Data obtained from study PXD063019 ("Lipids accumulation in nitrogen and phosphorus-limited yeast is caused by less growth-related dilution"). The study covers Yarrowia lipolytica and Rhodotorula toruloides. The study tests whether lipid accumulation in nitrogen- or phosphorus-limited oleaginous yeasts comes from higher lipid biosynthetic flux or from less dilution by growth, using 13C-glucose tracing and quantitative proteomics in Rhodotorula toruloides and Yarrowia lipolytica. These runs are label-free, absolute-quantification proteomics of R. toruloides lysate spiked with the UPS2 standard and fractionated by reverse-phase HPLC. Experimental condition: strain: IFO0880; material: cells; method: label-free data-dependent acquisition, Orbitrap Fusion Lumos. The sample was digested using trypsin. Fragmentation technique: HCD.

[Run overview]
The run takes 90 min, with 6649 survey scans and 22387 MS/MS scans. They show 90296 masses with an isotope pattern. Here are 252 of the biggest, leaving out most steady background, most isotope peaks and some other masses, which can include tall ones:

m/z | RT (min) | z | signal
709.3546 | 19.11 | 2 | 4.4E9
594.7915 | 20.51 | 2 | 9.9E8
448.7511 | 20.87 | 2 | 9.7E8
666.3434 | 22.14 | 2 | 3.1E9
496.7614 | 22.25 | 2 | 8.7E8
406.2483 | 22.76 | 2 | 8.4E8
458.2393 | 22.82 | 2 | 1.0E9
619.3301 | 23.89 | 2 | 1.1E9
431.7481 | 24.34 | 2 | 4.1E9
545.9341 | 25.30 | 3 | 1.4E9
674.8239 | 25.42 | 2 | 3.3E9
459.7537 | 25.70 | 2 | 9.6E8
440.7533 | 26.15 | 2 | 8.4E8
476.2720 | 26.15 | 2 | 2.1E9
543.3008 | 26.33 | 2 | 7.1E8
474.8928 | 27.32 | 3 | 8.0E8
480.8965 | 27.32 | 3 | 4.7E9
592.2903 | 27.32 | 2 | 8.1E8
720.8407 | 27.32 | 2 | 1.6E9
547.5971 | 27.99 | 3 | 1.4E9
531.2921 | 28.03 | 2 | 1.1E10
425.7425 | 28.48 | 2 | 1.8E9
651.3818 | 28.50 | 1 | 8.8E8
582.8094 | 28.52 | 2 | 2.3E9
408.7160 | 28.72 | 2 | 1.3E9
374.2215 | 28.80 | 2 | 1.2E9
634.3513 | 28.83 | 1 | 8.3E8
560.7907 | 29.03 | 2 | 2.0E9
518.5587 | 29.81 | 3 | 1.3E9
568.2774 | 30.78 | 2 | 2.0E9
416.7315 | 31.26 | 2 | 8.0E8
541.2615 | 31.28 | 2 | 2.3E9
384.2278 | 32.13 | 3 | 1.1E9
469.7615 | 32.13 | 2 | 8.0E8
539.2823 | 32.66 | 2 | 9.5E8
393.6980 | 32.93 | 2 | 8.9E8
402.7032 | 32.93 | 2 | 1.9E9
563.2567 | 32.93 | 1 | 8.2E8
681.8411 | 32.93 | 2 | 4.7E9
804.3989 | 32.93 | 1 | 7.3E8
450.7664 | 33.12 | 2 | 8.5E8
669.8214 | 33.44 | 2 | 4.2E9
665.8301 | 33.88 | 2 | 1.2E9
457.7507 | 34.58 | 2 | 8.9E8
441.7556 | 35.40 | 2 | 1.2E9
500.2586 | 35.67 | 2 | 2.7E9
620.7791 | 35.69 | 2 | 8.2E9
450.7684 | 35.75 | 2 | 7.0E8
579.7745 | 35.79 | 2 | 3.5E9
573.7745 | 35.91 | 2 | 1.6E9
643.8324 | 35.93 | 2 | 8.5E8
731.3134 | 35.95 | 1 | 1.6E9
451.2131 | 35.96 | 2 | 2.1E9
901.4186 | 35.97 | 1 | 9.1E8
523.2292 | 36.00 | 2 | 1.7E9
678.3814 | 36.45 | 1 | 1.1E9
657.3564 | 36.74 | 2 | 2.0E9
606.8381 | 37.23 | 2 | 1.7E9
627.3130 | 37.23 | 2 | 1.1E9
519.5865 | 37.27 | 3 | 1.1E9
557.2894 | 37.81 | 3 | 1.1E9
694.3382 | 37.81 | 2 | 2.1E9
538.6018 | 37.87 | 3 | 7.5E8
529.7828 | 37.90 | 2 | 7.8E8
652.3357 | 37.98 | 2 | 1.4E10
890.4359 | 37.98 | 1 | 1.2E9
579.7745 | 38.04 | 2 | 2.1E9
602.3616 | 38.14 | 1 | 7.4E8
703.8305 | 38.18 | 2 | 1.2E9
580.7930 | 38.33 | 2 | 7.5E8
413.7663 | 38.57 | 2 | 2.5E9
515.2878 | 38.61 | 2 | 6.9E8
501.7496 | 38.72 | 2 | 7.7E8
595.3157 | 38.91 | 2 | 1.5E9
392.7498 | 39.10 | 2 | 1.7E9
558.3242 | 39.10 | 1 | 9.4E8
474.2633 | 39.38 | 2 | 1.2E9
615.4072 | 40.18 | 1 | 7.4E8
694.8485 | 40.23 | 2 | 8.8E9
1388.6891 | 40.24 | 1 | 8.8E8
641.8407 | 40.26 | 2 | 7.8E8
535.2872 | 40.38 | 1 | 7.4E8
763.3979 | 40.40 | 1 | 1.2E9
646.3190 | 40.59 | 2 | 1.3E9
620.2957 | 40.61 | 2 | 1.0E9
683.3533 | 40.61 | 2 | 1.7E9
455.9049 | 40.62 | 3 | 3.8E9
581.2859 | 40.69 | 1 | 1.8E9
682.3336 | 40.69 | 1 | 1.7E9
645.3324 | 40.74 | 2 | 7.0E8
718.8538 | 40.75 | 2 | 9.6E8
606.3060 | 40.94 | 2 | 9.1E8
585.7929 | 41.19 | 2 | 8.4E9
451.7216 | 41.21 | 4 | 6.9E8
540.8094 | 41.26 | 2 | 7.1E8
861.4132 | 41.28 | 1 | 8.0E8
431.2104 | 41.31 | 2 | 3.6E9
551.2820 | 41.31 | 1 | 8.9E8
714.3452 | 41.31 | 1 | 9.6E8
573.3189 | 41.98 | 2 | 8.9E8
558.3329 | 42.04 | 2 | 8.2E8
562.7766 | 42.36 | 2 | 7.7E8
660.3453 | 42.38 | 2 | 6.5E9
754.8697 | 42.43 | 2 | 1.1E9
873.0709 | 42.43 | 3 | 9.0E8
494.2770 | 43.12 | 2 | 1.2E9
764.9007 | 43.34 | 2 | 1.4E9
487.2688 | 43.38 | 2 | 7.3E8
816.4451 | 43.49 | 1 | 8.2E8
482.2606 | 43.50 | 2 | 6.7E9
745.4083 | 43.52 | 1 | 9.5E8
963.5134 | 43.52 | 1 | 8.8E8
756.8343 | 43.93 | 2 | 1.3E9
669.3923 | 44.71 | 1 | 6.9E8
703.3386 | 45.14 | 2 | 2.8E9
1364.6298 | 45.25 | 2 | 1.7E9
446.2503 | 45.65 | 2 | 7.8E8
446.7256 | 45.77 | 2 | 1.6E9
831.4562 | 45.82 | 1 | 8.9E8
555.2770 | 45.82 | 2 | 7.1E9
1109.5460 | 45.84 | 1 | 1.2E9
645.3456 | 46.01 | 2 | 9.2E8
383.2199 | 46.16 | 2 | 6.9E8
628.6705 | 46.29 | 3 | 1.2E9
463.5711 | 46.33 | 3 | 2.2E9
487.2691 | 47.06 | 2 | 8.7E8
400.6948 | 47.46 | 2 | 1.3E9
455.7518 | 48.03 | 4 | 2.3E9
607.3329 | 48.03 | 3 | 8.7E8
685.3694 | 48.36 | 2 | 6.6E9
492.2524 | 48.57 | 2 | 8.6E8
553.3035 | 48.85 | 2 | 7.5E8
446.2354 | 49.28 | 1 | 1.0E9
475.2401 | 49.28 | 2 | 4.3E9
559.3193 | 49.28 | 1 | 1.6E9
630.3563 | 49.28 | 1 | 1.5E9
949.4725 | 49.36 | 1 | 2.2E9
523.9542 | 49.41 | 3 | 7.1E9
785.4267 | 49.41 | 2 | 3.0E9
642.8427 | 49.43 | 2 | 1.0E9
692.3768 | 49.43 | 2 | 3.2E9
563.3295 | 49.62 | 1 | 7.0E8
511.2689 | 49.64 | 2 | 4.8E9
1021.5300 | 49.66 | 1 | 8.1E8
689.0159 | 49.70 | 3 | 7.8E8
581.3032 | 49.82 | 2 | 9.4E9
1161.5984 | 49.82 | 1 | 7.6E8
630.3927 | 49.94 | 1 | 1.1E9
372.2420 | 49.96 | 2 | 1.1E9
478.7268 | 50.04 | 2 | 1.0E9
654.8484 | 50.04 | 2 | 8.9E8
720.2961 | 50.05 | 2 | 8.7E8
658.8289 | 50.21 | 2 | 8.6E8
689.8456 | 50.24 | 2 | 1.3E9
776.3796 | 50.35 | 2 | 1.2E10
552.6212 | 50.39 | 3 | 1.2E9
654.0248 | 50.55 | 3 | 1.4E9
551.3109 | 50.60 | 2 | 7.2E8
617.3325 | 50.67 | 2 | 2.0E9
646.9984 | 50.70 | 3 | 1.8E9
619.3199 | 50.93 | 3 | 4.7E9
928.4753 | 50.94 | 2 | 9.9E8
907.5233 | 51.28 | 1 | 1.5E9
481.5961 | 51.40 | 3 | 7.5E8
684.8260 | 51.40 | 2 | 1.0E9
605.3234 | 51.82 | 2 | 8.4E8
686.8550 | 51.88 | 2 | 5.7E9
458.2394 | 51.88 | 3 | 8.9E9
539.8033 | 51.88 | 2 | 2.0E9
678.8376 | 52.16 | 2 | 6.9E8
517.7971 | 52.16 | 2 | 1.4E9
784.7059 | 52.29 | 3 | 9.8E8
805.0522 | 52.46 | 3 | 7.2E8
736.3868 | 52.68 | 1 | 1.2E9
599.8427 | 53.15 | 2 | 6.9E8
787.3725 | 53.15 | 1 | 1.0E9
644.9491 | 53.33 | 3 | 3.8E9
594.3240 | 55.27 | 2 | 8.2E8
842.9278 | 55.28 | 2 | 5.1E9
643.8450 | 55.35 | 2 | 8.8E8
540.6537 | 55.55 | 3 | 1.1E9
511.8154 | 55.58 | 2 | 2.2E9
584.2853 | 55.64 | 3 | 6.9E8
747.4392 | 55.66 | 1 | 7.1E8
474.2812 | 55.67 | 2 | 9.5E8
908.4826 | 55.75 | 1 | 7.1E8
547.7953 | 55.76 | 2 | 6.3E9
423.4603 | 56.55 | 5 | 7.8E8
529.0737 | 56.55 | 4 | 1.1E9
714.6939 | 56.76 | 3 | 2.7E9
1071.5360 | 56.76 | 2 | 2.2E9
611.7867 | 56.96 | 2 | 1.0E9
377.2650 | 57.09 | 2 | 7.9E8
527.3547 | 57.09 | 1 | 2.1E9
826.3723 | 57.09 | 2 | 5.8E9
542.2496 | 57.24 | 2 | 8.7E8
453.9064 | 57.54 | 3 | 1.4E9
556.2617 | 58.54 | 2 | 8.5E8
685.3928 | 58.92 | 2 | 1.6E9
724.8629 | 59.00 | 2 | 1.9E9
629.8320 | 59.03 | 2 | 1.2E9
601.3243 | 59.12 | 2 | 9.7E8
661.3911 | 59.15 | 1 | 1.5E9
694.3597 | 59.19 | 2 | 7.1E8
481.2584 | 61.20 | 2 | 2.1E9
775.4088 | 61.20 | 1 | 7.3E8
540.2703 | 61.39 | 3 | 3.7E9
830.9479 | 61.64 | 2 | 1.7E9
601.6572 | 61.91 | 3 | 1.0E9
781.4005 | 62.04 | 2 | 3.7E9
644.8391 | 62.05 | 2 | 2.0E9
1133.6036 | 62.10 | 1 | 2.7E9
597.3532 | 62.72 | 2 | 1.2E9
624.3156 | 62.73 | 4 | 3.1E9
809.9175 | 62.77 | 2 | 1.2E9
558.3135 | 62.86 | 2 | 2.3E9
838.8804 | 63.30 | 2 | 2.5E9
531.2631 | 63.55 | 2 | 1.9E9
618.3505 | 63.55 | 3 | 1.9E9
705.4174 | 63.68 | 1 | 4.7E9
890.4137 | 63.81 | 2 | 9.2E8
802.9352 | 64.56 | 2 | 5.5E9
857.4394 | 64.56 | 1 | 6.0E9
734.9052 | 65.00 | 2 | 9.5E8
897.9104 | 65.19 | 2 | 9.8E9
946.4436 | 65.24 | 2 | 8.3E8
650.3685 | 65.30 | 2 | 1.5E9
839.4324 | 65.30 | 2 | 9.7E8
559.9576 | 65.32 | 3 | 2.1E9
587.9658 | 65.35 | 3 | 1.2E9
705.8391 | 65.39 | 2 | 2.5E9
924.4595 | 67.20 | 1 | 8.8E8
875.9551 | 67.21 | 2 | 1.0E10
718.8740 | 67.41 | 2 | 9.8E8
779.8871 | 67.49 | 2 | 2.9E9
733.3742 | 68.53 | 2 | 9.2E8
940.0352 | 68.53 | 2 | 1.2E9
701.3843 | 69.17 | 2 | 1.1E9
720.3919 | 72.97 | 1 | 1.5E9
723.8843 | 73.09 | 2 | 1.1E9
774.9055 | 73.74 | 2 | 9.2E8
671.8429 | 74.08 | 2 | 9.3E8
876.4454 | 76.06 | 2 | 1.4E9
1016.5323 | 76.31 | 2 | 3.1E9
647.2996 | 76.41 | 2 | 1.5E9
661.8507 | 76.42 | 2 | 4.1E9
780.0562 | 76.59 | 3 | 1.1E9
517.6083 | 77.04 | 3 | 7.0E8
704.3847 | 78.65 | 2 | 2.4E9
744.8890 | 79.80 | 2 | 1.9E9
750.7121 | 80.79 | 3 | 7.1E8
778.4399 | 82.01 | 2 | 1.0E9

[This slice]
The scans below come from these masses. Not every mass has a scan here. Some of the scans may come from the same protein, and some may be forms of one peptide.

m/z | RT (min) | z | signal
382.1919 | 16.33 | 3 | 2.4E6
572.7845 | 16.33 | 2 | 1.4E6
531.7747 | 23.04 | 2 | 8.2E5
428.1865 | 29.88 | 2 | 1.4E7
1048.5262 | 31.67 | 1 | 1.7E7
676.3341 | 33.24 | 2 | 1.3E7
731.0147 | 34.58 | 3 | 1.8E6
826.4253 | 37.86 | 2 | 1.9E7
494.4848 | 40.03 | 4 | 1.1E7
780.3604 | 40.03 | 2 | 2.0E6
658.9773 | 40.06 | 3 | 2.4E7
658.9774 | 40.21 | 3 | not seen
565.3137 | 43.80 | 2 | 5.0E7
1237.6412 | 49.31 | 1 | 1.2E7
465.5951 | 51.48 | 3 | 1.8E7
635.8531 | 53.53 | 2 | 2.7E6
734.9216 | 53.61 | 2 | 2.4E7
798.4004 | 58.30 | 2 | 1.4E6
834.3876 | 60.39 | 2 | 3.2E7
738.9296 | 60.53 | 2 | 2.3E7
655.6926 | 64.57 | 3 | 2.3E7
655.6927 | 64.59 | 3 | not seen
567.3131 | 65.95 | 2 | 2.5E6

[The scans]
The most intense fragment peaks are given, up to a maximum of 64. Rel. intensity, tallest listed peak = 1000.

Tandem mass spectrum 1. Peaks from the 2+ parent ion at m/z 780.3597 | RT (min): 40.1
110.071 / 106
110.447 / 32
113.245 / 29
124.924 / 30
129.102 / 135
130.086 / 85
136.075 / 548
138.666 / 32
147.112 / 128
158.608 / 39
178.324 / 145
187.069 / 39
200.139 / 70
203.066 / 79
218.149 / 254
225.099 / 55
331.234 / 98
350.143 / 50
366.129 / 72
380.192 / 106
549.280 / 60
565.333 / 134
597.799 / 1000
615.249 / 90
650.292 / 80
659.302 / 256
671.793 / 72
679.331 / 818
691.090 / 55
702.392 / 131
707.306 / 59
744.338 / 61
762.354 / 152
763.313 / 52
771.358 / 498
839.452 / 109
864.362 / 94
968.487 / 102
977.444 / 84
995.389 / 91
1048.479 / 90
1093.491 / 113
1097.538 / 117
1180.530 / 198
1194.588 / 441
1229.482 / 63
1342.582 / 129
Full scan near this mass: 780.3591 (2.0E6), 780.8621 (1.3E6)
Peak annotations:
597.799 → y10^2
679.331 → y11^2
136.075 → imm(Y)
771.358 → precursor-H2O^2
1194.588 → y10
218.149 → y2
129.102 → y1-H2O
565.333 → y5
702.392 → y6
1342.582 → b11
147.112 → y1
1097.538 → y9
839.452 → y7
110.071 → imm(H)
968.487 → y8
331.234 → y3
995.389 → b8
615.249 → b10^2
130.086 → y1-NH3
203.066 → b2
366.129 → b3
671.793 → b11^2
200.139 → y2-H2O
1229.482 → b10
549.280 → y9^2
707.306 → b12^2
225.099 → internal-HS
Best match: SDYPEEHHSFIAK - very high, 99%

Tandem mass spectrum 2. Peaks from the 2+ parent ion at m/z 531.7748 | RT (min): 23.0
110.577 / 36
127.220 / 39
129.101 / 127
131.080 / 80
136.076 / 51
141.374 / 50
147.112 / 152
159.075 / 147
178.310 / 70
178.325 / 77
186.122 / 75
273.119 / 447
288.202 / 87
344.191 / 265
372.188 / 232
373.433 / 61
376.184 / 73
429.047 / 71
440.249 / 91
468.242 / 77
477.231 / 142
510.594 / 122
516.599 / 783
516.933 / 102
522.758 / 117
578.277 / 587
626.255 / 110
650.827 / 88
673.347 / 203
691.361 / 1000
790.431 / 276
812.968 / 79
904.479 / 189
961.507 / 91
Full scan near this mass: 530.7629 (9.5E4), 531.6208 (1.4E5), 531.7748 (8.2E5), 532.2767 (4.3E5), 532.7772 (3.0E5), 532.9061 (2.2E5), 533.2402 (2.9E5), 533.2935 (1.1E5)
Peak annotations:
691.361 → y6
578.277 → y5
273.119 → b3
790.431 → y7
344.191 → a4
372.188 → b4
673.347 → y6-H2O
904.479 → y8
147.112 → y1
159.075 → b2
477.231 → y4
129.101 → y1-H2O
961.507 → y9
131.080 → a2
468.242 → b5-NH3
376.184 → y3
Best match: TGNVLTTNDK - very high, 99%

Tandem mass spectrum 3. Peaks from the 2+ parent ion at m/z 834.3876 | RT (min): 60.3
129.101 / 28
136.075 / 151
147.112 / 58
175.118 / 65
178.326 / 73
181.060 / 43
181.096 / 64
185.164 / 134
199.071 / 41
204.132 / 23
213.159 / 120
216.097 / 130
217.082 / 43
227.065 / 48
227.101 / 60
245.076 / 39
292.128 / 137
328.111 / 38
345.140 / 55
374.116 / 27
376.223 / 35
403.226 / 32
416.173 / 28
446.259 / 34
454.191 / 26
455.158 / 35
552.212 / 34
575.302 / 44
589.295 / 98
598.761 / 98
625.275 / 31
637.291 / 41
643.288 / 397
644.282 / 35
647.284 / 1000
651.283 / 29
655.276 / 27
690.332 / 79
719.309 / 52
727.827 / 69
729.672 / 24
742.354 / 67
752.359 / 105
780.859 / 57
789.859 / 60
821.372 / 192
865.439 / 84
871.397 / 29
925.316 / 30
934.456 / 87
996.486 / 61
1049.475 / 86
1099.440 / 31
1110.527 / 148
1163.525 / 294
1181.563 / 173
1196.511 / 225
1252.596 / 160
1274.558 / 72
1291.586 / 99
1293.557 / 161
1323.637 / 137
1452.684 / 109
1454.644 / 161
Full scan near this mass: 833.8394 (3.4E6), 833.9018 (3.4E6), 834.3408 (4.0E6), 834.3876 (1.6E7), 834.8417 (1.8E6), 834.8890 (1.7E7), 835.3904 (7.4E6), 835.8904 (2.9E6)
Peak annotations:
1181.563 → y10
1252.596 → y11
136.075 → imm(Y)
1110.527 → y9
1323.637 → y12
216.097 → b2
1452.684 → y13
752.359 → y6
589.295 → y5
865.439 → y7
175.118 → y1
996.486 → y8
345.140 → b3
199.071 → b2-NH3
328.111 → b3-NH3
403.226 → y3
416.173 → b4
655.276 → b7-NH3
Best match: SQEAAANMLYGEIDR - very high, 99%

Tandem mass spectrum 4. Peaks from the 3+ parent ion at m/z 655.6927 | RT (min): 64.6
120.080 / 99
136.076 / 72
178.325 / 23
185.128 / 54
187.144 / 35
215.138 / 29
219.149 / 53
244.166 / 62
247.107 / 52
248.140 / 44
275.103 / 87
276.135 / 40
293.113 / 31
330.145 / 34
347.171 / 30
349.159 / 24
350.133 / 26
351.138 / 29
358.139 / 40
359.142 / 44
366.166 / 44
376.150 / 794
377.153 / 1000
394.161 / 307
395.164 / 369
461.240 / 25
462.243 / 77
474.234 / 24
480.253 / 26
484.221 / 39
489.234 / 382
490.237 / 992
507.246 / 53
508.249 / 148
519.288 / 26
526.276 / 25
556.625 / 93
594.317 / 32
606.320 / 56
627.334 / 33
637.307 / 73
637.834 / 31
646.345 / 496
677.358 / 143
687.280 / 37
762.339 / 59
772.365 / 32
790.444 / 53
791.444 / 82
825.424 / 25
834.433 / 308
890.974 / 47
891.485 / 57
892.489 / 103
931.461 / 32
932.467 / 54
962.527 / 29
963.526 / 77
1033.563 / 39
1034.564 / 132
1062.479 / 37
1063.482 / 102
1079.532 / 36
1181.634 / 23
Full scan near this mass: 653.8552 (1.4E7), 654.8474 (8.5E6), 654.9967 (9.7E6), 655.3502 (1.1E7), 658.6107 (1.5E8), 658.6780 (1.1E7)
Peak annotations: none made
Best match: no reliable match

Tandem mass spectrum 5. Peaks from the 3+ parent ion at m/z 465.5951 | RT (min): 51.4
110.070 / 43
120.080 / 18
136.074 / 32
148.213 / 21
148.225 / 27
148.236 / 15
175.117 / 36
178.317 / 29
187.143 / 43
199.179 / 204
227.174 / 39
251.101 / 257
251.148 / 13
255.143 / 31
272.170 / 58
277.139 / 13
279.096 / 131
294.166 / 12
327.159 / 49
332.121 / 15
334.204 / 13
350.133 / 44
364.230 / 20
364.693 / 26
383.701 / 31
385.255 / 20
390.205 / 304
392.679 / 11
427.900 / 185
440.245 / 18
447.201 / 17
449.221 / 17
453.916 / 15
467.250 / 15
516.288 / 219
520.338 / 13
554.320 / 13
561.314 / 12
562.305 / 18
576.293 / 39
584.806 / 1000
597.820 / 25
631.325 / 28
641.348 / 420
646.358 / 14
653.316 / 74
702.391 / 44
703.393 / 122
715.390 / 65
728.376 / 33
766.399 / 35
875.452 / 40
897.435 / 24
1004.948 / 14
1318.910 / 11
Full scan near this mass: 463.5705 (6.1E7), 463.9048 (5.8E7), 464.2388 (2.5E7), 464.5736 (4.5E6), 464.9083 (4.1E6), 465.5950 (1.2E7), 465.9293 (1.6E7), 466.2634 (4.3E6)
Peak annotations:
584.806 → y9^2
641.348 → y10^2
390.205 → y9^3
516.288 → y4
199.179 → a2
427.900 → y10^3
272.170 → y2
110.070 → imm(H)
875.452 → y7
227.174 → b2
576.293 → y9-NH3^2
175.117 → y1
728.376 → y6
255.143 → y2-NH3
631.325 → y5
364.693 → y6^2
385.255 → y3
364.230 → b3
120.080 → imm(F)
440.245 → b7^2
562.305 → b9^2
251.148 → internal-LH
334.204 → b5^2
554.320 → internal-LHRF
520.338 → b4
294.166 → internal-HR
Best match: ILHRFPDMLPR - very high, 99%

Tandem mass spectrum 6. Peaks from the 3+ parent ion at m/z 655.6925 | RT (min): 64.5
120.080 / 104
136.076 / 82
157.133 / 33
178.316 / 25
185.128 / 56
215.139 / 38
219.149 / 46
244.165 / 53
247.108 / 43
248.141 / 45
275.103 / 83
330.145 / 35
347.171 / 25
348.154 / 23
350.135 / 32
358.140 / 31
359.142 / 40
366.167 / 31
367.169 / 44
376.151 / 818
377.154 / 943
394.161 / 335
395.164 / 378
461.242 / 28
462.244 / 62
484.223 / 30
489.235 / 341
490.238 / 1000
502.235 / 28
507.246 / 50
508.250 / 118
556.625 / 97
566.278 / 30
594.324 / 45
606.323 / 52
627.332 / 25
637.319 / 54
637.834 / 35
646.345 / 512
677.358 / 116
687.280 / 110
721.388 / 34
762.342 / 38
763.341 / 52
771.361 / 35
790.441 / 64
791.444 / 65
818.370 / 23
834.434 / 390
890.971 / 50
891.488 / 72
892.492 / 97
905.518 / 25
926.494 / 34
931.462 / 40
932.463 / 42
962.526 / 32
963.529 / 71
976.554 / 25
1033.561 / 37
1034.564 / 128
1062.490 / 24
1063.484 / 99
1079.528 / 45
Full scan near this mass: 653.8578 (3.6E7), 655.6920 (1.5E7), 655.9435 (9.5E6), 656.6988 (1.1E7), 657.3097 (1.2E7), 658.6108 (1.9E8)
Peak annotations:
834.434 → y16^2
677.358 → y13-NH3^2
556.625 → y16^3
185.128 → b2
890.971 → y17^2
926.494 → y18^2
721.388 → y14^2
157.133 → a2
566.278 → y6
976.554 → y10
905.518 → y9
Best match: LALPEAEQHALLLGTSSSK - low, 60%

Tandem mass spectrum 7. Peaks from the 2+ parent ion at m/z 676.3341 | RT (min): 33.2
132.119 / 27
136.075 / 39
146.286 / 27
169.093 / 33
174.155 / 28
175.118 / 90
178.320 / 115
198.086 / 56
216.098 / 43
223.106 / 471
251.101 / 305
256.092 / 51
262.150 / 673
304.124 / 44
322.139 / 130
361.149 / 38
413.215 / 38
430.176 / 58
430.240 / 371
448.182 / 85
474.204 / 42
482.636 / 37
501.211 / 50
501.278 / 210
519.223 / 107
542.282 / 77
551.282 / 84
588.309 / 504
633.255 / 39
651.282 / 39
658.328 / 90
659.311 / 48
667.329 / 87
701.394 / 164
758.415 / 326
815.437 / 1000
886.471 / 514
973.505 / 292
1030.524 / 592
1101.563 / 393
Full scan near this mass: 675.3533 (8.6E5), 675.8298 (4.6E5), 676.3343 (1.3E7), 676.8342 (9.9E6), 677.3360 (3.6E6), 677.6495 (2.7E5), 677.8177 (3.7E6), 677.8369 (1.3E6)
Peak annotations:
815.437 → y9
1030.524 → y12
886.471 → y10
588.309 → y6
223.106 → a2
1101.563 → y13
430.240 → y4
758.415 → y8
251.101 → b2
973.505 → y11
501.278 → y5
701.394 → y7
322.139 → b3
519.223 → b6-H2O
175.118 → y1
667.329 → precursor-H2O^2
448.182 → b5-H2O
551.282 → y13^2
542.282 → y13-H2O^2
198.086 → internal-AGS-H2O
304.124 → b3-H2O
216.098 → internal-AGS
633.255 → b8-H2O
136.075 → imm(Y)
413.215 → y4-NH3
361.149 → b4-H2O
Best match: SYAGSAGGLSAPSAR - very high, 99%

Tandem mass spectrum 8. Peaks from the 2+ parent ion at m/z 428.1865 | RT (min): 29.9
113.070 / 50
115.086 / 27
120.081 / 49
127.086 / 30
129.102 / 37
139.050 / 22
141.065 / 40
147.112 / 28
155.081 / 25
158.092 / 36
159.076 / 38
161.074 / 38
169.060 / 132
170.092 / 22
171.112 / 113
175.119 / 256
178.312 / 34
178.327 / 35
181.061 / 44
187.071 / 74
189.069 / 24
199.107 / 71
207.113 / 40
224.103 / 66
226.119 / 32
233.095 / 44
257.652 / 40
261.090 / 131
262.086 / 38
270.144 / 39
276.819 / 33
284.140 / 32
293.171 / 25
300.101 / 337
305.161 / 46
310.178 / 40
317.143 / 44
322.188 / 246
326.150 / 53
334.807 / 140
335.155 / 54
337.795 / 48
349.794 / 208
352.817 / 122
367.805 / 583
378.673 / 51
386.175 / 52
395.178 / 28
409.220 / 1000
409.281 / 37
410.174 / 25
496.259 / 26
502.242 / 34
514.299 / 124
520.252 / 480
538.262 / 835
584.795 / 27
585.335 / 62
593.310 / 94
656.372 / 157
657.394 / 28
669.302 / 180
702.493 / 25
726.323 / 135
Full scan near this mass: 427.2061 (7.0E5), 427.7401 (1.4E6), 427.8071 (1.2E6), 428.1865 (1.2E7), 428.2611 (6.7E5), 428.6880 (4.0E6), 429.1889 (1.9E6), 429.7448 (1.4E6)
Peak annotations:
409.220 → y3
538.262 → y4
520.252 → y4-H2O
300.101 → b3-H2O
175.119 → y1
322.188 → y2
669.302 → y5
726.323 → y6
169.060 → b2-H2O
261.090 → internal-ME
187.071 → b2
335.155 → y5^2
326.150 → y5-H2O^2
120.081 → imm(F)
305.161 → y2-NH3
233.095 → internal-ME-CO
161.074 → internal-GM-CO
159.076 → a2
158.092 → y1-NH3
189.069 → internal-GM
Best match: EGMESFR - very high, 98%

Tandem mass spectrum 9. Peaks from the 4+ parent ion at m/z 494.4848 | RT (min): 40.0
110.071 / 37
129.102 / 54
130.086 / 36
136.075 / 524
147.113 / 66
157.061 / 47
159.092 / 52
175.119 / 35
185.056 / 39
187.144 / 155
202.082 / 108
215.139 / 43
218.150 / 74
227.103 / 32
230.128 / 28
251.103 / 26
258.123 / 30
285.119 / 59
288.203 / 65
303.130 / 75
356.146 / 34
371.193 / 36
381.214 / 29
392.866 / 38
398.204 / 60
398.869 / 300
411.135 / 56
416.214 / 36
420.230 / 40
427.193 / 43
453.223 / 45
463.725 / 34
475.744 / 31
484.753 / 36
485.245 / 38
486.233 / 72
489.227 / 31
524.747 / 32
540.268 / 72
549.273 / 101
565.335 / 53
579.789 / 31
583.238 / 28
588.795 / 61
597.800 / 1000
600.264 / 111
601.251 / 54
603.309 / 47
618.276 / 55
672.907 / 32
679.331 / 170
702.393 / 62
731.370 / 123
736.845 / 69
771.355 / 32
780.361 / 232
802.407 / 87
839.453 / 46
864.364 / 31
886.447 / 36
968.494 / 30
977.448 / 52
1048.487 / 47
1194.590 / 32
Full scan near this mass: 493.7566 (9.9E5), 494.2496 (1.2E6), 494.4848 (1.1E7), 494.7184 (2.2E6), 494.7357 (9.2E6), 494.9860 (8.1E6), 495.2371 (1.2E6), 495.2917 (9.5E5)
Compared with scan 1, the neutral mass is about 415.21 Da heavier. The two peak together, so the shorter may have broken off the longer in the ion source. The peaks in common include scan 1's y5, y6, y7, y8, y9^2, y10, y10^2 and y11^2. Shifted by that mass: scan 1's b2 to 618.276 (b6 here).
Peak annotations:
597.800 → y10^2
136.075 → imm(Y)
398.869 → y10^3
780.361 → y13^2
679.331 → y11^2
187.144 → internal-TL-CO
600.264 → b6-H2O
202.082 → b2
549.273 → y9^2
303.130 → b3
218.150 → y2
540.268 → y9-H2O^2
736.845 → y12^2
147.113 → y1
702.393 → y6
588.795 → y10-H2O^2
398.204 → b4-H2O
285.119 → b3-H2O
618.276 → b6
129.102 → y1-H2O
601.251 → b6-NH3
565.335 → y5
839.453 → y7
453.223 → y11^3
215.139 → internal-TL
420.230 → y7^2
185.056 → b2-NH3
110.071 → imm(H)
130.086 → y1-NH3
484.753 → y8^2
416.214 → b4
356.146 → internal-PEE
771.355 → y13-H2O^2
1194.590 → y10
227.103 → internal-PE
475.744 → y8-H2O^2
968.494 → y8
Best match: SNTLSDYPEEHHSFIAK - very high, 99%

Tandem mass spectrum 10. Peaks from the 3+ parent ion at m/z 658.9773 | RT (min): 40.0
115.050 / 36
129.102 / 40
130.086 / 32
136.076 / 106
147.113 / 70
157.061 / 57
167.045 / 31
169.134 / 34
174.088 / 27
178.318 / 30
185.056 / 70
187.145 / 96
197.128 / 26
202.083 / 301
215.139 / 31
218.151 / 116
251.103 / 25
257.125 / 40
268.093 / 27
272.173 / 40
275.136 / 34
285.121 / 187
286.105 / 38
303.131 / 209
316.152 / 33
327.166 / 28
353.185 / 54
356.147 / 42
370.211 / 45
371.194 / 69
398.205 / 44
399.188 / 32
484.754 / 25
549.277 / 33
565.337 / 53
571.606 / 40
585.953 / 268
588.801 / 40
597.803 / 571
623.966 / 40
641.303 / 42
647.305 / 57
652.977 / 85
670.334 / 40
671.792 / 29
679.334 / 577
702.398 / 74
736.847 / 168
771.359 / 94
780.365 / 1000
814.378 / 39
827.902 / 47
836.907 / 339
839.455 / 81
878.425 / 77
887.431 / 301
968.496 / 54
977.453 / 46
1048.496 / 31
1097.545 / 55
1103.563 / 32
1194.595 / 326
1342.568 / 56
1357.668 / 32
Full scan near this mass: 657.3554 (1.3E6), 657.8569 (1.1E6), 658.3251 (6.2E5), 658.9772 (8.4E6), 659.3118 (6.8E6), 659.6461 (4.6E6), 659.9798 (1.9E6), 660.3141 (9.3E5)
The same neutral mass as scan 9, in a different charge state and at about the same time. Shared peaks include that scan's y8, y8^2, y9^2, y10, y10^2, y11^2, y12^2 and y13^2.
Peak annotations:
780.365 → y13^2
679.334 → y11^2
597.803 → y10^2
836.907 → y14^2
1194.595 → y10
202.083 → b2
887.431 → y15^2
303.131 → b3
285.121 → b3-H2O
736.847 → y12^2
218.151 → y2
136.076 → imm(Y)
187.145 → internal-TL-CO
771.359 → y13-H2O^2
652.977 → precursor-H2O^3
839.455 → y7
878.425 → y15-H2O^2
702.398 → y6
147.113 → y1
185.056 → b2-NH3
1097.545 → y9
968.496 → y8
565.337 → y5
827.902 → y14-H2O^2
398.205 → b4-H2O
356.147 → internal-PEE
129.102 → y1-H2O
588.801 → y10-H2O^2
670.334 → y11-H2O^2
286.105 → b3-NH3
275.136 → a3
316.152 → internal-LSD
549.277 → y9^2
130.086 → y1-NH3
1357.668 → y11
399.188 → b4-NH3
215.139 → internal-TL
174.088 → a2
197.128 → internal-TL-H2O
484.754 → y8^2
Best match: SNTLSDYPEEHHSFIAK - very high, 99%

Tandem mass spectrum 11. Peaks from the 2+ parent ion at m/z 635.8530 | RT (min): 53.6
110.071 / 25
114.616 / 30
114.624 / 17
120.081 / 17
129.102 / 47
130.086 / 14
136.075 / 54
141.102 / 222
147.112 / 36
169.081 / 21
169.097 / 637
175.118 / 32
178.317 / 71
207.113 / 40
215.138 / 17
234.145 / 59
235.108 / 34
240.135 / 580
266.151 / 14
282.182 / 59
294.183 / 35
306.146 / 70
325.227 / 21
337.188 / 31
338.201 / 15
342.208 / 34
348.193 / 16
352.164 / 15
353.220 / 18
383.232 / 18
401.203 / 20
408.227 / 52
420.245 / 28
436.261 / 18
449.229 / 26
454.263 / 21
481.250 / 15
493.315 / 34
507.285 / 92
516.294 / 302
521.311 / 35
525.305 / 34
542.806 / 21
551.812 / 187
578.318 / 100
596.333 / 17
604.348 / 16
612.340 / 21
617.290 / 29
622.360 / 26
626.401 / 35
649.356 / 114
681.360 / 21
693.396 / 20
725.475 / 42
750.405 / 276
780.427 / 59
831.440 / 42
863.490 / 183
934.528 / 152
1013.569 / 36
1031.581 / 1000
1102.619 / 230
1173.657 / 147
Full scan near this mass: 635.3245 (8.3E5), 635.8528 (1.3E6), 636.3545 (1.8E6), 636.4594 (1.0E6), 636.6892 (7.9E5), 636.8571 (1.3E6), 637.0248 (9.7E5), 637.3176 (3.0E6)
Peak annotations:
1031.581 → y11
169.097 → b2
240.135 → b3
516.294 → y11^2
750.405 → y8
1102.619 → y12
141.102 → a2
551.812 → y12^2
863.490 → y9
934.528 → y10
1173.657 → y13
649.356 → y7
578.318 → y6
507.285 → y5
234.145 → y2
282.182 → internal-PAL
408.227 → b5
129.102 → y1-H2O
1013.569 → y11-H2O
147.112 → y1
521.311 → b6
525.305 → internal-PALTAA
493.315 → a6
337.188 → b4
420.245 → y4
622.360 → b7
542.806 → y12-H2O^2
693.396 → b8
383.232 → internal-PALT
353.220 → internal-APAL
604.348 → b7-H2O
130.086 → y1-NH3
Best match: PAAPALTAASSVSK - very high, 99%

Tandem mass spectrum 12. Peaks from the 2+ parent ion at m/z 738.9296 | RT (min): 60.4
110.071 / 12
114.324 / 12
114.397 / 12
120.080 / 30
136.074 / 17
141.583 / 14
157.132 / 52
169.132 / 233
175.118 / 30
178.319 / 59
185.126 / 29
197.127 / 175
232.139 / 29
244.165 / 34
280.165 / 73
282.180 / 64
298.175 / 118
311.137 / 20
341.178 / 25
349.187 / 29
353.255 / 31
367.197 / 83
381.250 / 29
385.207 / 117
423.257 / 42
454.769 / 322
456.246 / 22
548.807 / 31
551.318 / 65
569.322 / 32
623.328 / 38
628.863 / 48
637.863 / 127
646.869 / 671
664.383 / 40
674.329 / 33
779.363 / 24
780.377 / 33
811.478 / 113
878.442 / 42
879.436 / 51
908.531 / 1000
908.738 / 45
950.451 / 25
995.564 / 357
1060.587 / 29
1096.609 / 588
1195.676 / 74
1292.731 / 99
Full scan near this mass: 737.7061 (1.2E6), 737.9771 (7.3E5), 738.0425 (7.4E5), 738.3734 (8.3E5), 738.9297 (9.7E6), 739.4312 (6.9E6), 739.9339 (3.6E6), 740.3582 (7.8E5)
Peak annotations:
908.531 → y9
646.869 → y13^2
1096.609 → y11
995.564 → y10
454.769 → y9^2
169.132 → internal-PV-CO
197.127 → internal-PV
637.863 → y13-H2O^2
298.175 → internal-PVT
385.207 → internal-PVTS
811.478 → y8
1292.731 → y13
1195.676 → y12
280.165 → internal-PVT-H2O
551.318 → b6-H2O
282.180 → b3
157.132 → a2
569.322 → b6
353.255 → a4
548.807 → y11^2
175.118 → y1
185.126 → b2
232.139 → y2
381.250 → b4
Best match: ALPVTSPPVQAAIGR - very high, 99%

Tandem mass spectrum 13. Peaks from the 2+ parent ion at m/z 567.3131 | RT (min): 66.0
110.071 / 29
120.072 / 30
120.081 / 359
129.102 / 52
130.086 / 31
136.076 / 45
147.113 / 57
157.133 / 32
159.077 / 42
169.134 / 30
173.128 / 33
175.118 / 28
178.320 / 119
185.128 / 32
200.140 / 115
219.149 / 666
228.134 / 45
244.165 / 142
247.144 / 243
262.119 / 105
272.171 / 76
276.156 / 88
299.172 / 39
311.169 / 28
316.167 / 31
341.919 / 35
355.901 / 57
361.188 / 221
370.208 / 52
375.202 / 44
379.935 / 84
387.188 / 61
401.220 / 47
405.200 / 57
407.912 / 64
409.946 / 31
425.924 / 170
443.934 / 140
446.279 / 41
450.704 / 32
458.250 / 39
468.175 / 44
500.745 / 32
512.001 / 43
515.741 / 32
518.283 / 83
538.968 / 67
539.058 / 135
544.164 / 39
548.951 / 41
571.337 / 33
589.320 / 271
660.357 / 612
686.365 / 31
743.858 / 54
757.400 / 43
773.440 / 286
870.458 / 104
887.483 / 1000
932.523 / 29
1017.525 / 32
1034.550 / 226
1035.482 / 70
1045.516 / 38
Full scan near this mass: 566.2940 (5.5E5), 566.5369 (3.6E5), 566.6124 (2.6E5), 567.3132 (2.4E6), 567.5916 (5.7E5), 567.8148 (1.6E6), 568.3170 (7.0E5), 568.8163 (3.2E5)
Peak annotations:
887.483 → y8
219.149 → a2
660.357 → y6
120.081 → imm(F)
773.440 → y7
589.320 → y5
247.144 → b2
1034.550 → y9
361.188 → b3
200.140 → internal-NL-CO
262.119 → internal-FN
870.458 → y8-NH3
276.156 → y2
518.283 → y4
387.188 → y3-H2O
405.200 → y3
147.113 → y1
129.102 → y1-H2O
370.208 → internal-NLAA
228.134 → internal-NL
375.202 → internal-FNL
299.172 → internal-NLA
1017.525 → y9-NH3
185.128 → internal-LA
157.133 → internal-LA-CO
130.086 → y1-NH3
Best match: VFNLAALEEK - very high, 99%

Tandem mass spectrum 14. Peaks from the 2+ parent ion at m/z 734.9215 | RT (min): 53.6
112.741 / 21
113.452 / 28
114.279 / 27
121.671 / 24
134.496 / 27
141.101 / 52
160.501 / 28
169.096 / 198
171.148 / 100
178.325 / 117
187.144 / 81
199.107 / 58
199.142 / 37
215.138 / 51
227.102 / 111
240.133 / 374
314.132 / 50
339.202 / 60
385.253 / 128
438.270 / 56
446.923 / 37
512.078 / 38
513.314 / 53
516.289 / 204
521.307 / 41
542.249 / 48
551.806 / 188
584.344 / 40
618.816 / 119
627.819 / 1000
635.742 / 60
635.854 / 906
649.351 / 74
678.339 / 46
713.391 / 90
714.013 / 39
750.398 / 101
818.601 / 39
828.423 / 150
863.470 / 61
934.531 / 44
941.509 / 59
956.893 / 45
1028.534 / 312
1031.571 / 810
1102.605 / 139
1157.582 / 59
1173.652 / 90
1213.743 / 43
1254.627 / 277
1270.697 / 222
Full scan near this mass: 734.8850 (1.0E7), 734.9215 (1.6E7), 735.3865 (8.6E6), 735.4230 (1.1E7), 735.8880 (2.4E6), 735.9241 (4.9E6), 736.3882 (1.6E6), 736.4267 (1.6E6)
Against scan 11, the neutral mass is about 198.14 Da heavier. Recurring here: scan 11's y7, y8, y11, y11^2, y12, y12^2 and y13. Moved by the same mass: scan 11's b3 to 438.270 (b5 here).
Peak annotations:
635.854 → y14^2
1031.571 → y11
240.133 → internal-PAA
1270.697 → y14
516.289 → y11^2
169.096 → internal-PA
551.806 → y12^2
1102.605 → y12
750.398 → y8
171.148 → a2
1173.652 → y13
649.351 → y7
339.202 → internal-VPAA
438.270 → b5
141.101 → internal-PA-CO
521.307 → internal-PAAPAL
199.142 → b2
Best match: VVPAAPALTAASSVSK - very high, 99%
Further peaks fit a co-eluting peptide: LTPESLDEAQPLR [z=2] - b2 215.138, y3 385.253, y4 513.314, y6 713.391, y7 828.423, y8 941.509, y9 1028.534, y10 1157.582, y11 1254.627

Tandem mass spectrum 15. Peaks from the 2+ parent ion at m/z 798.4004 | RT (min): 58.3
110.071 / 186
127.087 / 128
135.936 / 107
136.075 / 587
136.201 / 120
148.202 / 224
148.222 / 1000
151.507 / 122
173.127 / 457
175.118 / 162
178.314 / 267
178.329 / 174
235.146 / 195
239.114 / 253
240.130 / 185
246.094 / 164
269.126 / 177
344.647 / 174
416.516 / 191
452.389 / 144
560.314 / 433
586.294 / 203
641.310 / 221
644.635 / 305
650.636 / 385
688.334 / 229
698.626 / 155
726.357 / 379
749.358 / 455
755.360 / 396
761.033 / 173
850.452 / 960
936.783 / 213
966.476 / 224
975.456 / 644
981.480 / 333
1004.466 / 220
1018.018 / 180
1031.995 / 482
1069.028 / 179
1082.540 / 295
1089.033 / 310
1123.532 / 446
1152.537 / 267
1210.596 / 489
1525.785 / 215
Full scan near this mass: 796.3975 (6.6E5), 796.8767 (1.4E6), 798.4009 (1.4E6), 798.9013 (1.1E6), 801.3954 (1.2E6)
Peak annotations: none made
Best match: unknown

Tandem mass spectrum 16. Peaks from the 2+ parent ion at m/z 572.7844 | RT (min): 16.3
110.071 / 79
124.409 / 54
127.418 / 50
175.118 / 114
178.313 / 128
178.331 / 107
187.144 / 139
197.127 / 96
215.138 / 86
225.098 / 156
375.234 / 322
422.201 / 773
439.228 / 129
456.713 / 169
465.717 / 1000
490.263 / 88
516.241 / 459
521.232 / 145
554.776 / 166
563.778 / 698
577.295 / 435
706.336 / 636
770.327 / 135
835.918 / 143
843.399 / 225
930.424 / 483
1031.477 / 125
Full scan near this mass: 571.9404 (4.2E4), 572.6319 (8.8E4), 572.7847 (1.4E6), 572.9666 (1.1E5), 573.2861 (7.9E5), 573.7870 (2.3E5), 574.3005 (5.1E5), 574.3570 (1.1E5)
Peak annotations:
465.717 → y8^2
422.201 → y7^2
563.778 → precursor-H2O^2
706.336 → y6
930.424 → y8
516.241 → y9^2
577.295 → y5
375.234 → y3
843.399 → y7
456.713 → y8-H2O^2
225.098 → internal-SH
187.144 → a2
770.327 → b7
439.228 → b4
1031.477 → y9
175.118 → y1
197.127 → b2-H2O
490.263 → y4
215.138 → b2
110.071 → imm(H)
Best match: LTSHESDLSR - very high, 99%

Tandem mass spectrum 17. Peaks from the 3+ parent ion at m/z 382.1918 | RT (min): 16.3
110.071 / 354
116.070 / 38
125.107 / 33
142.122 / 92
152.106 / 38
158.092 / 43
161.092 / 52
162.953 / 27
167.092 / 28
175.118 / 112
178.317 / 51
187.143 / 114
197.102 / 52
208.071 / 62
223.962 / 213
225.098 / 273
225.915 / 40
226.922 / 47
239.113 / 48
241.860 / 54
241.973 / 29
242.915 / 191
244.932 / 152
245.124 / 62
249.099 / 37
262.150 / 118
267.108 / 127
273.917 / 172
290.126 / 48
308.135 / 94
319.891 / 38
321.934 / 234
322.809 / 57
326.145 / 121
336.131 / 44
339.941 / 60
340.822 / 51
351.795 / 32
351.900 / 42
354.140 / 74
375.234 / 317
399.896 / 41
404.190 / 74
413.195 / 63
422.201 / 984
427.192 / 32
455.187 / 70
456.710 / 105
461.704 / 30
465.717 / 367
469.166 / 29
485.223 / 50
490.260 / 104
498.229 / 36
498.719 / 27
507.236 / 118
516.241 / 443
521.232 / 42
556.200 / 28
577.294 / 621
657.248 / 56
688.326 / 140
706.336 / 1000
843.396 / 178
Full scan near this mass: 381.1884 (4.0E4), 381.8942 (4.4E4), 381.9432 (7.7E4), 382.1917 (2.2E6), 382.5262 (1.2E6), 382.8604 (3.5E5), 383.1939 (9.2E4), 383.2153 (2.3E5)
The same neutral mass as scan 16, in a different charge state and at about the same time. Shared peaks include scan 16's y3, y4, y5, y6, y7, y7^2, y8^2 and y9^2.
Peak annotations:
706.336 → y6
422.201 → y7^2
577.294 → y5
516.241 → y9^2
465.717 → y8^2
110.071 → imm(H)
375.234 → y3
225.098 → internal-SH
843.396 → y7
688.326 → y6-H2O
267.108 → internal-HE
326.145 → internal-TSH
262.150 → y2
507.236 → y9-H2O^2
187.143 → a2
175.118 → y1
456.710 → y8-H2O^2
490.260 → y4
308.135 → internal-TSH-H2O
354.140 → internal-SHE
455.187 → internal-TSHE
413.195 → y7-H2O^2
245.124 → y2-NH3
197.102 → internal-SH-CO
239.113 → internal-HE-CO
336.131 → internal-SHE-H2O
158.092 → y1-NH3
249.099 → internal-HE-H2O
469.166 → internal-HESD
Best match: LTSHESDLSR - very high, 99%

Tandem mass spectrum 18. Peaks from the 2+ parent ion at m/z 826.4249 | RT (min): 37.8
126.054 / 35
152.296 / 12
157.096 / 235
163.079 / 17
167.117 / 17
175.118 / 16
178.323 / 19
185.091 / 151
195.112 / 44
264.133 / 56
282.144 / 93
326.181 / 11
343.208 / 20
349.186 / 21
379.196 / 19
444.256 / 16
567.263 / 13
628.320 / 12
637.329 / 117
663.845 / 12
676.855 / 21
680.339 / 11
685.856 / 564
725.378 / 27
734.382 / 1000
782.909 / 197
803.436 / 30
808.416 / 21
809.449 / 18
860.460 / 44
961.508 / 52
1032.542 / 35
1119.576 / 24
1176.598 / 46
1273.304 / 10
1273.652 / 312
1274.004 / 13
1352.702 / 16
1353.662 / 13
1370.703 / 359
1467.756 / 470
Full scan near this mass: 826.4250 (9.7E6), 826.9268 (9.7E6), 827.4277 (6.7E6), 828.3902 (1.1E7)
Peak annotations:
734.382 → y15^2
685.856 → y14^2
1467.756 → y15
1370.703 → y14
1273.652 → y13
157.096 → a2
782.909 → y16^2
185.091 → b2
637.329 → y13^2
282.144 → b3
264.133 → b3-H2O
961.508 → y9
1176.598 → y12
860.460 → y8
195.112 → internal-PP
1032.542 → y10
803.436 → y7
725.378 → y15-H2O^2
1119.576 → y11
676.855 → y14-H2O^2
349.186 → internal-PPPG
343.208 → y3
379.196 → b4
167.117 → internal-PP-CO
175.118 → y1
444.256 → y4
1352.702 → y14-H2O
628.320 → y13-H2O^2
326.181 → y3-NH3
Best match: SPPPPGSATGPVYTPAR - very high, 99%

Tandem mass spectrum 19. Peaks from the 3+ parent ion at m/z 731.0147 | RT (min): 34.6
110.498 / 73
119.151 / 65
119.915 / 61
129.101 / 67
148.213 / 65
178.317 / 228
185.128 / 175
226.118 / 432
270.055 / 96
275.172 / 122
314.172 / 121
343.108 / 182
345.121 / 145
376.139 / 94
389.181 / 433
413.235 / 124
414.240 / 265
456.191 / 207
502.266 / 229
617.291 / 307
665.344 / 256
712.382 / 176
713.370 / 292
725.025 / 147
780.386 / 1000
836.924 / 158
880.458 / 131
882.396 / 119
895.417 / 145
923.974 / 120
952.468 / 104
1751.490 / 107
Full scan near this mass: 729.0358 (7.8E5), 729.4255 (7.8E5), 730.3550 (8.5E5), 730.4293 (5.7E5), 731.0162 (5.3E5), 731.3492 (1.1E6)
Peak annotations:
665.344 → y5
836.924 → y15^2
345.121 → b3
952.468 → y18^2
Best match: [Acetyl]-MNGSSLPPSRPSSADPHQQR - high, 90%

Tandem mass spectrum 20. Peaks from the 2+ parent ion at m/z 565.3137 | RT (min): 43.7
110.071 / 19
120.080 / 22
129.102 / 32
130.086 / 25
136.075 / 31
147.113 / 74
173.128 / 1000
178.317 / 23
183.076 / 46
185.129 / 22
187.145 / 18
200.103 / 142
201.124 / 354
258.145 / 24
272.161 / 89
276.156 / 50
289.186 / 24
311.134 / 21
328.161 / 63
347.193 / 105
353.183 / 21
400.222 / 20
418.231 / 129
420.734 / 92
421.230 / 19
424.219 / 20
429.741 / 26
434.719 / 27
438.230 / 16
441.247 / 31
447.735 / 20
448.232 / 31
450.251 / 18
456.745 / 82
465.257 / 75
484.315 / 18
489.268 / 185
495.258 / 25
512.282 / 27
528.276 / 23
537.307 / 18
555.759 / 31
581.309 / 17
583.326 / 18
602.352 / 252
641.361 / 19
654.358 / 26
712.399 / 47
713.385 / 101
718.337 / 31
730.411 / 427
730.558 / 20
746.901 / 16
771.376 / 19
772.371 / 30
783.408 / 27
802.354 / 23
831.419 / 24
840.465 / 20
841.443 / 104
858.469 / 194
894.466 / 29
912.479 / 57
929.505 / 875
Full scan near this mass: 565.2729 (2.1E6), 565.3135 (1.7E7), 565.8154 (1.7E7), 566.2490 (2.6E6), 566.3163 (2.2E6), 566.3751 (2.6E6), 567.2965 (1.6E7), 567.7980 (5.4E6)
Peak annotations:
173.128 → a2
929.505 → y9
730.411 → y7
201.124 → b2
602.352 → y6
858.469 → y8
489.268 → y5
200.103 → internal-AQ
418.231 → y4
347.193 → y3
841.443 → y8-NH3
713.385 → y7-NH3
420.734 → y8-H2O^2
272.161 → b3
456.745 → y9-NH3^2
465.257 → y9^2
147.113 → y1
328.161 → internal-AQQ
912.479 → y9-NH3
276.156 → y2
712.399 → b7
129.102 → y1-H2O
441.247 → internal-IAQQ
429.741 → y8^2
130.086 → y1-NH3
258.145 → y2-H2O
528.276 → b5
185.129 → internal-IA
840.465 → y8-H2O
400.222 → b4
641.361 → b6
Best match: SIAQQLAAAEK - very high, 99%

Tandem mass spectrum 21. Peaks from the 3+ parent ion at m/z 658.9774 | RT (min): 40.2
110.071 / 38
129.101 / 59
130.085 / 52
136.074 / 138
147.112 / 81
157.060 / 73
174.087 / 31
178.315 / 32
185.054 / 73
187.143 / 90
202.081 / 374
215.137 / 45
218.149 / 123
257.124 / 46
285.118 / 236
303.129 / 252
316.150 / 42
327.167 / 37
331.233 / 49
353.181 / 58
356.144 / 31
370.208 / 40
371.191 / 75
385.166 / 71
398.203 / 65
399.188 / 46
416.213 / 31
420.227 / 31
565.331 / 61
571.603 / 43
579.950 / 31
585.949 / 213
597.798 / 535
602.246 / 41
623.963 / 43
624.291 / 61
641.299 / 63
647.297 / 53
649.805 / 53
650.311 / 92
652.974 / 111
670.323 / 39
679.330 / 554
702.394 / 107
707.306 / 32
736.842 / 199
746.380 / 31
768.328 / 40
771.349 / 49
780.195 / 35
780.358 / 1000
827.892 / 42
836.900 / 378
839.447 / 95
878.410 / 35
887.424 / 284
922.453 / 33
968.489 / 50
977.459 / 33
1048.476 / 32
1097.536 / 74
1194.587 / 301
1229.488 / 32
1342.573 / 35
Same neutral mass as scan 9, at another charge and at about the same time. The peaks in common include that scan's y7, y7^2, y8, y10, y10^2, y11^2, y12^2 and y13^2.
Peak annotations:
780.358 → y13^2
679.330 → y11^2
597.798 → y10^2
836.900 → y14^2
202.081 → b2
1194.587 → y10
887.424 → y15^2
303.129 → b3
285.118 → b3-H2O
736.842 → y12^2
136.074 → imm(Y)
218.149 → y2
652.974 → precursor-H2O^3
702.394 → y6
839.447 → y7
187.143 → internal-TL-CO
147.112 → y1
1097.536 → y9
185.054 → b2-NH3
398.203 → b4-H2O
565.331 → y5
129.101 → y1-H2O
130.085 → y1-NH3
968.489 → y8
771.349 → y13-H2O^2
331.233 → y3
399.188 → b4-NH3
215.137 → internal-TL
316.150 → internal-LSD
827.892 → y14-H2O^2
670.323 → y11-H2O^2
110.071 → imm(H)
878.410 → y15-H2O^2
356.144 → internal-PEE
420.227 → y7^2
174.087 → a2
416.213 → b4
Best match: SNTLSDYPEEHHSFIAK - very high, 99%

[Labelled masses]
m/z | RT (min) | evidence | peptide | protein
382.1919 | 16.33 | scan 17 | LTSHESDLSR | E3 ubiquitin protein ligase (A0A0K3CCP3)
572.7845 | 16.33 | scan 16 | LTSHESDLSR | E3 ubiquitin protein ligase (A0A0K3CCP3)
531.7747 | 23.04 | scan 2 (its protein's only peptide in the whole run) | TGNVLTTNDK | Uncharacterized protein (A0A2S9ZX59) (rests on one peptide)
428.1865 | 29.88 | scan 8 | EGMESFR | E3 ubiquitin protein ligase (A0A0K3CCP3)
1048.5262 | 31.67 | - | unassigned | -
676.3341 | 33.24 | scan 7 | SYAGSAGGLSAPSAR | E3 ubiquitin protein ligase (A0A0K3CCP3)
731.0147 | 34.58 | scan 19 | [Acetyl]-MNGSSLPPSRPSSADPHQQR | E3 ubiquitin protein ligase (A0A0K3CCP3)
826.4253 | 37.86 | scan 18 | SPPPPGSATGPVYTPAR | BY PROTMAP: gi|472581895|gb|EMS19603.1| BTB domain and ankyrin repeat containing protein [Rhodosporidium toruloides NP11] gi|647394941|emb|CDR36176.1| RHTO0S01e15918g1_1 [Rhodosporidium toruloides] (A0A0K3C7R2)
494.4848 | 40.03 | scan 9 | SNTLSDYPEEHHSFIAK | BY PROTMAP: gi|472587780|gb|EMS25276.1| chromatin assembly factor 1 subunit A [Rhodosporidium toruloides NP11] gi|647398840|emb|CDR43074.1| RHTO0S07e07866g1_1 [Rhodosporidium toruloides] (A0A0K3CLD5)
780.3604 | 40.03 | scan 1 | SDYPEEHHSFIAK | BY PROTMAP: gi|472587780|gb|EMS25276.1| chromatin assembly factor 1 subunit A [Rhodosporidium toruloides NP11] gi|647398840|emb|CDR43074.1| RHTO0S07e07866g1_1 [Rhodosporidium toruloides] (A0A0K3CLD5)
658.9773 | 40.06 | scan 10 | SNTLSDYPEEHHSFIAK | BY PROTMAP: gi|472587780|gb|EMS25276.1| chromatin assembly factor 1 subunit A [Rhodosporidium toruloides NP11] gi|647398840|emb|CDR43074.1| RHTO0S07e07866g1_1 [Rhodosporidium toruloides] (A0A0K3CLD5)
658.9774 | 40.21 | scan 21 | SNTLSDYPEEHHSFIAK | BY PROTMAP: gi|472587780|gb|EMS25276.1| chromatin assembly factor 1 subunit A [Rhodosporidium toruloides NP11] gi|647398840|emb|CDR43074.1| RHTO0S07e07866g1_1 [Rhodosporidium toruloides] (A0A0K3CLD5)
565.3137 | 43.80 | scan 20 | SIAQQLAAAEK | E3 ubiquitin protein ligase (A0A0K3CCP3)
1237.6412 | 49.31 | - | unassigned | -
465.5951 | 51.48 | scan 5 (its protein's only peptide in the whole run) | ILHRFPDMLPR | RHTO0S16e04984g1_1 (A0A061BEA5) (rests on one peptide)
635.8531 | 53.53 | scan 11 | PAAPALTAASSVSK | BY PROTMAP: gi|472587780|gb|EMS25276.1| chromatin assembly factor 1 subunit A [Rhodosporidium toruloides NP11] gi|647398840|emb|CDR43074.1| RHTO0S07e07866g1_1 [Rhodosporidium toruloides] (A0A0K3CLD5)
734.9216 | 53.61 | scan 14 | VVPAAPALTAASSVSK | BY PROTMAP: gi|472587780|gb|EMS25276.1| chromatin assembly factor 1 subunit A [Rhodosporidium toruloides NP11] gi|647398840|emb|CDR43074.1| RHTO0S07e07866g1_1 [Rhodosporidium toruloides] (A0A0K3CLD5)
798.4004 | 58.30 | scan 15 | unassigned | -
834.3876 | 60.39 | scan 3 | SQEAAANMLYGEIDR | E3 ubiquitin protein ligase (A0A0K3CCP3)
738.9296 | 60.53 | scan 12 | ALPVTSPPVQAAIGR | BY PROTMAP: gi|472581895|gb|EMS19603.1| BTB domain and ankyrin repeat containing protein [Rhodosporidium toruloides NP11] gi|647394941|emb|CDR36176.1| RHTO0S01e15918g1_1 [Rhodosporidium toruloides] (A0A0K3C7R2)
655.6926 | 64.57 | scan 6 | LALPEAEQHALLLGTSSSK (uncertain) | BY PROTMAP: gi|472587780|gb|EMS25276.1| chromatin assembly factor 1 subunit A [Rhodosporidium toruloides NP11] gi|647398840|emb|CDR43074.1| RHTO0S07e07866g1_1 [Rhodosporidium toruloides] (A0A0K3CLD5), if the peptide is right
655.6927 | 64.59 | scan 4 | unassigned | -
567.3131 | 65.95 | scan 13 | VFNLAALEEK | E3 ubiquitin protein ligase (A0A0K3CCP3)

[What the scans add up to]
- Scans 1, 9, 10, 11, 14 and 21: 4 peptides of BY PROTMAP: gi|472587780|gb|EMS25276.1| chromatin assembly factor 1 subunit A [Rhodosporidium toruloides NP11] gi|647398840|emb|CDR43074.1| RHTO0S07e07866g1_1 [Rhodosporidium toruloides] (FGENESH: predicted gene_7.257, A0A0K3CLD5). These scans cover residues 178-194 and 801-816 of its 935 residues. Scan 6 may belong here too.
- Scans 3, 7, 8, 13, 16, 17, 19 and 20: 7 peptides of E3 ubiquitin protein ligase (FGENESH: predicted gene_3.617, A0A0K3CCP3). These scans cover residues 1-20, 395-401, 419-428, 543-557, 615-629, 645-654 and 706-716 of its 879 residues.
- Scans 12 and 18: 2 peptides of BY PROTMAP: gi|472581895|gb|EMS19603.1| BTB domain and ankyrin repeat containing protein [Rhodosporidium toruloides NP11] gi|647394941|emb|CDR36176.1| RHTO0S01e15918g1_1 [Rhodosporidium toruloides] (FGENESH: predicted gene_1.729, A0A0K3C7R2). These scans cover residues 1112-1126 and 1268-1284 of its 1501 residues.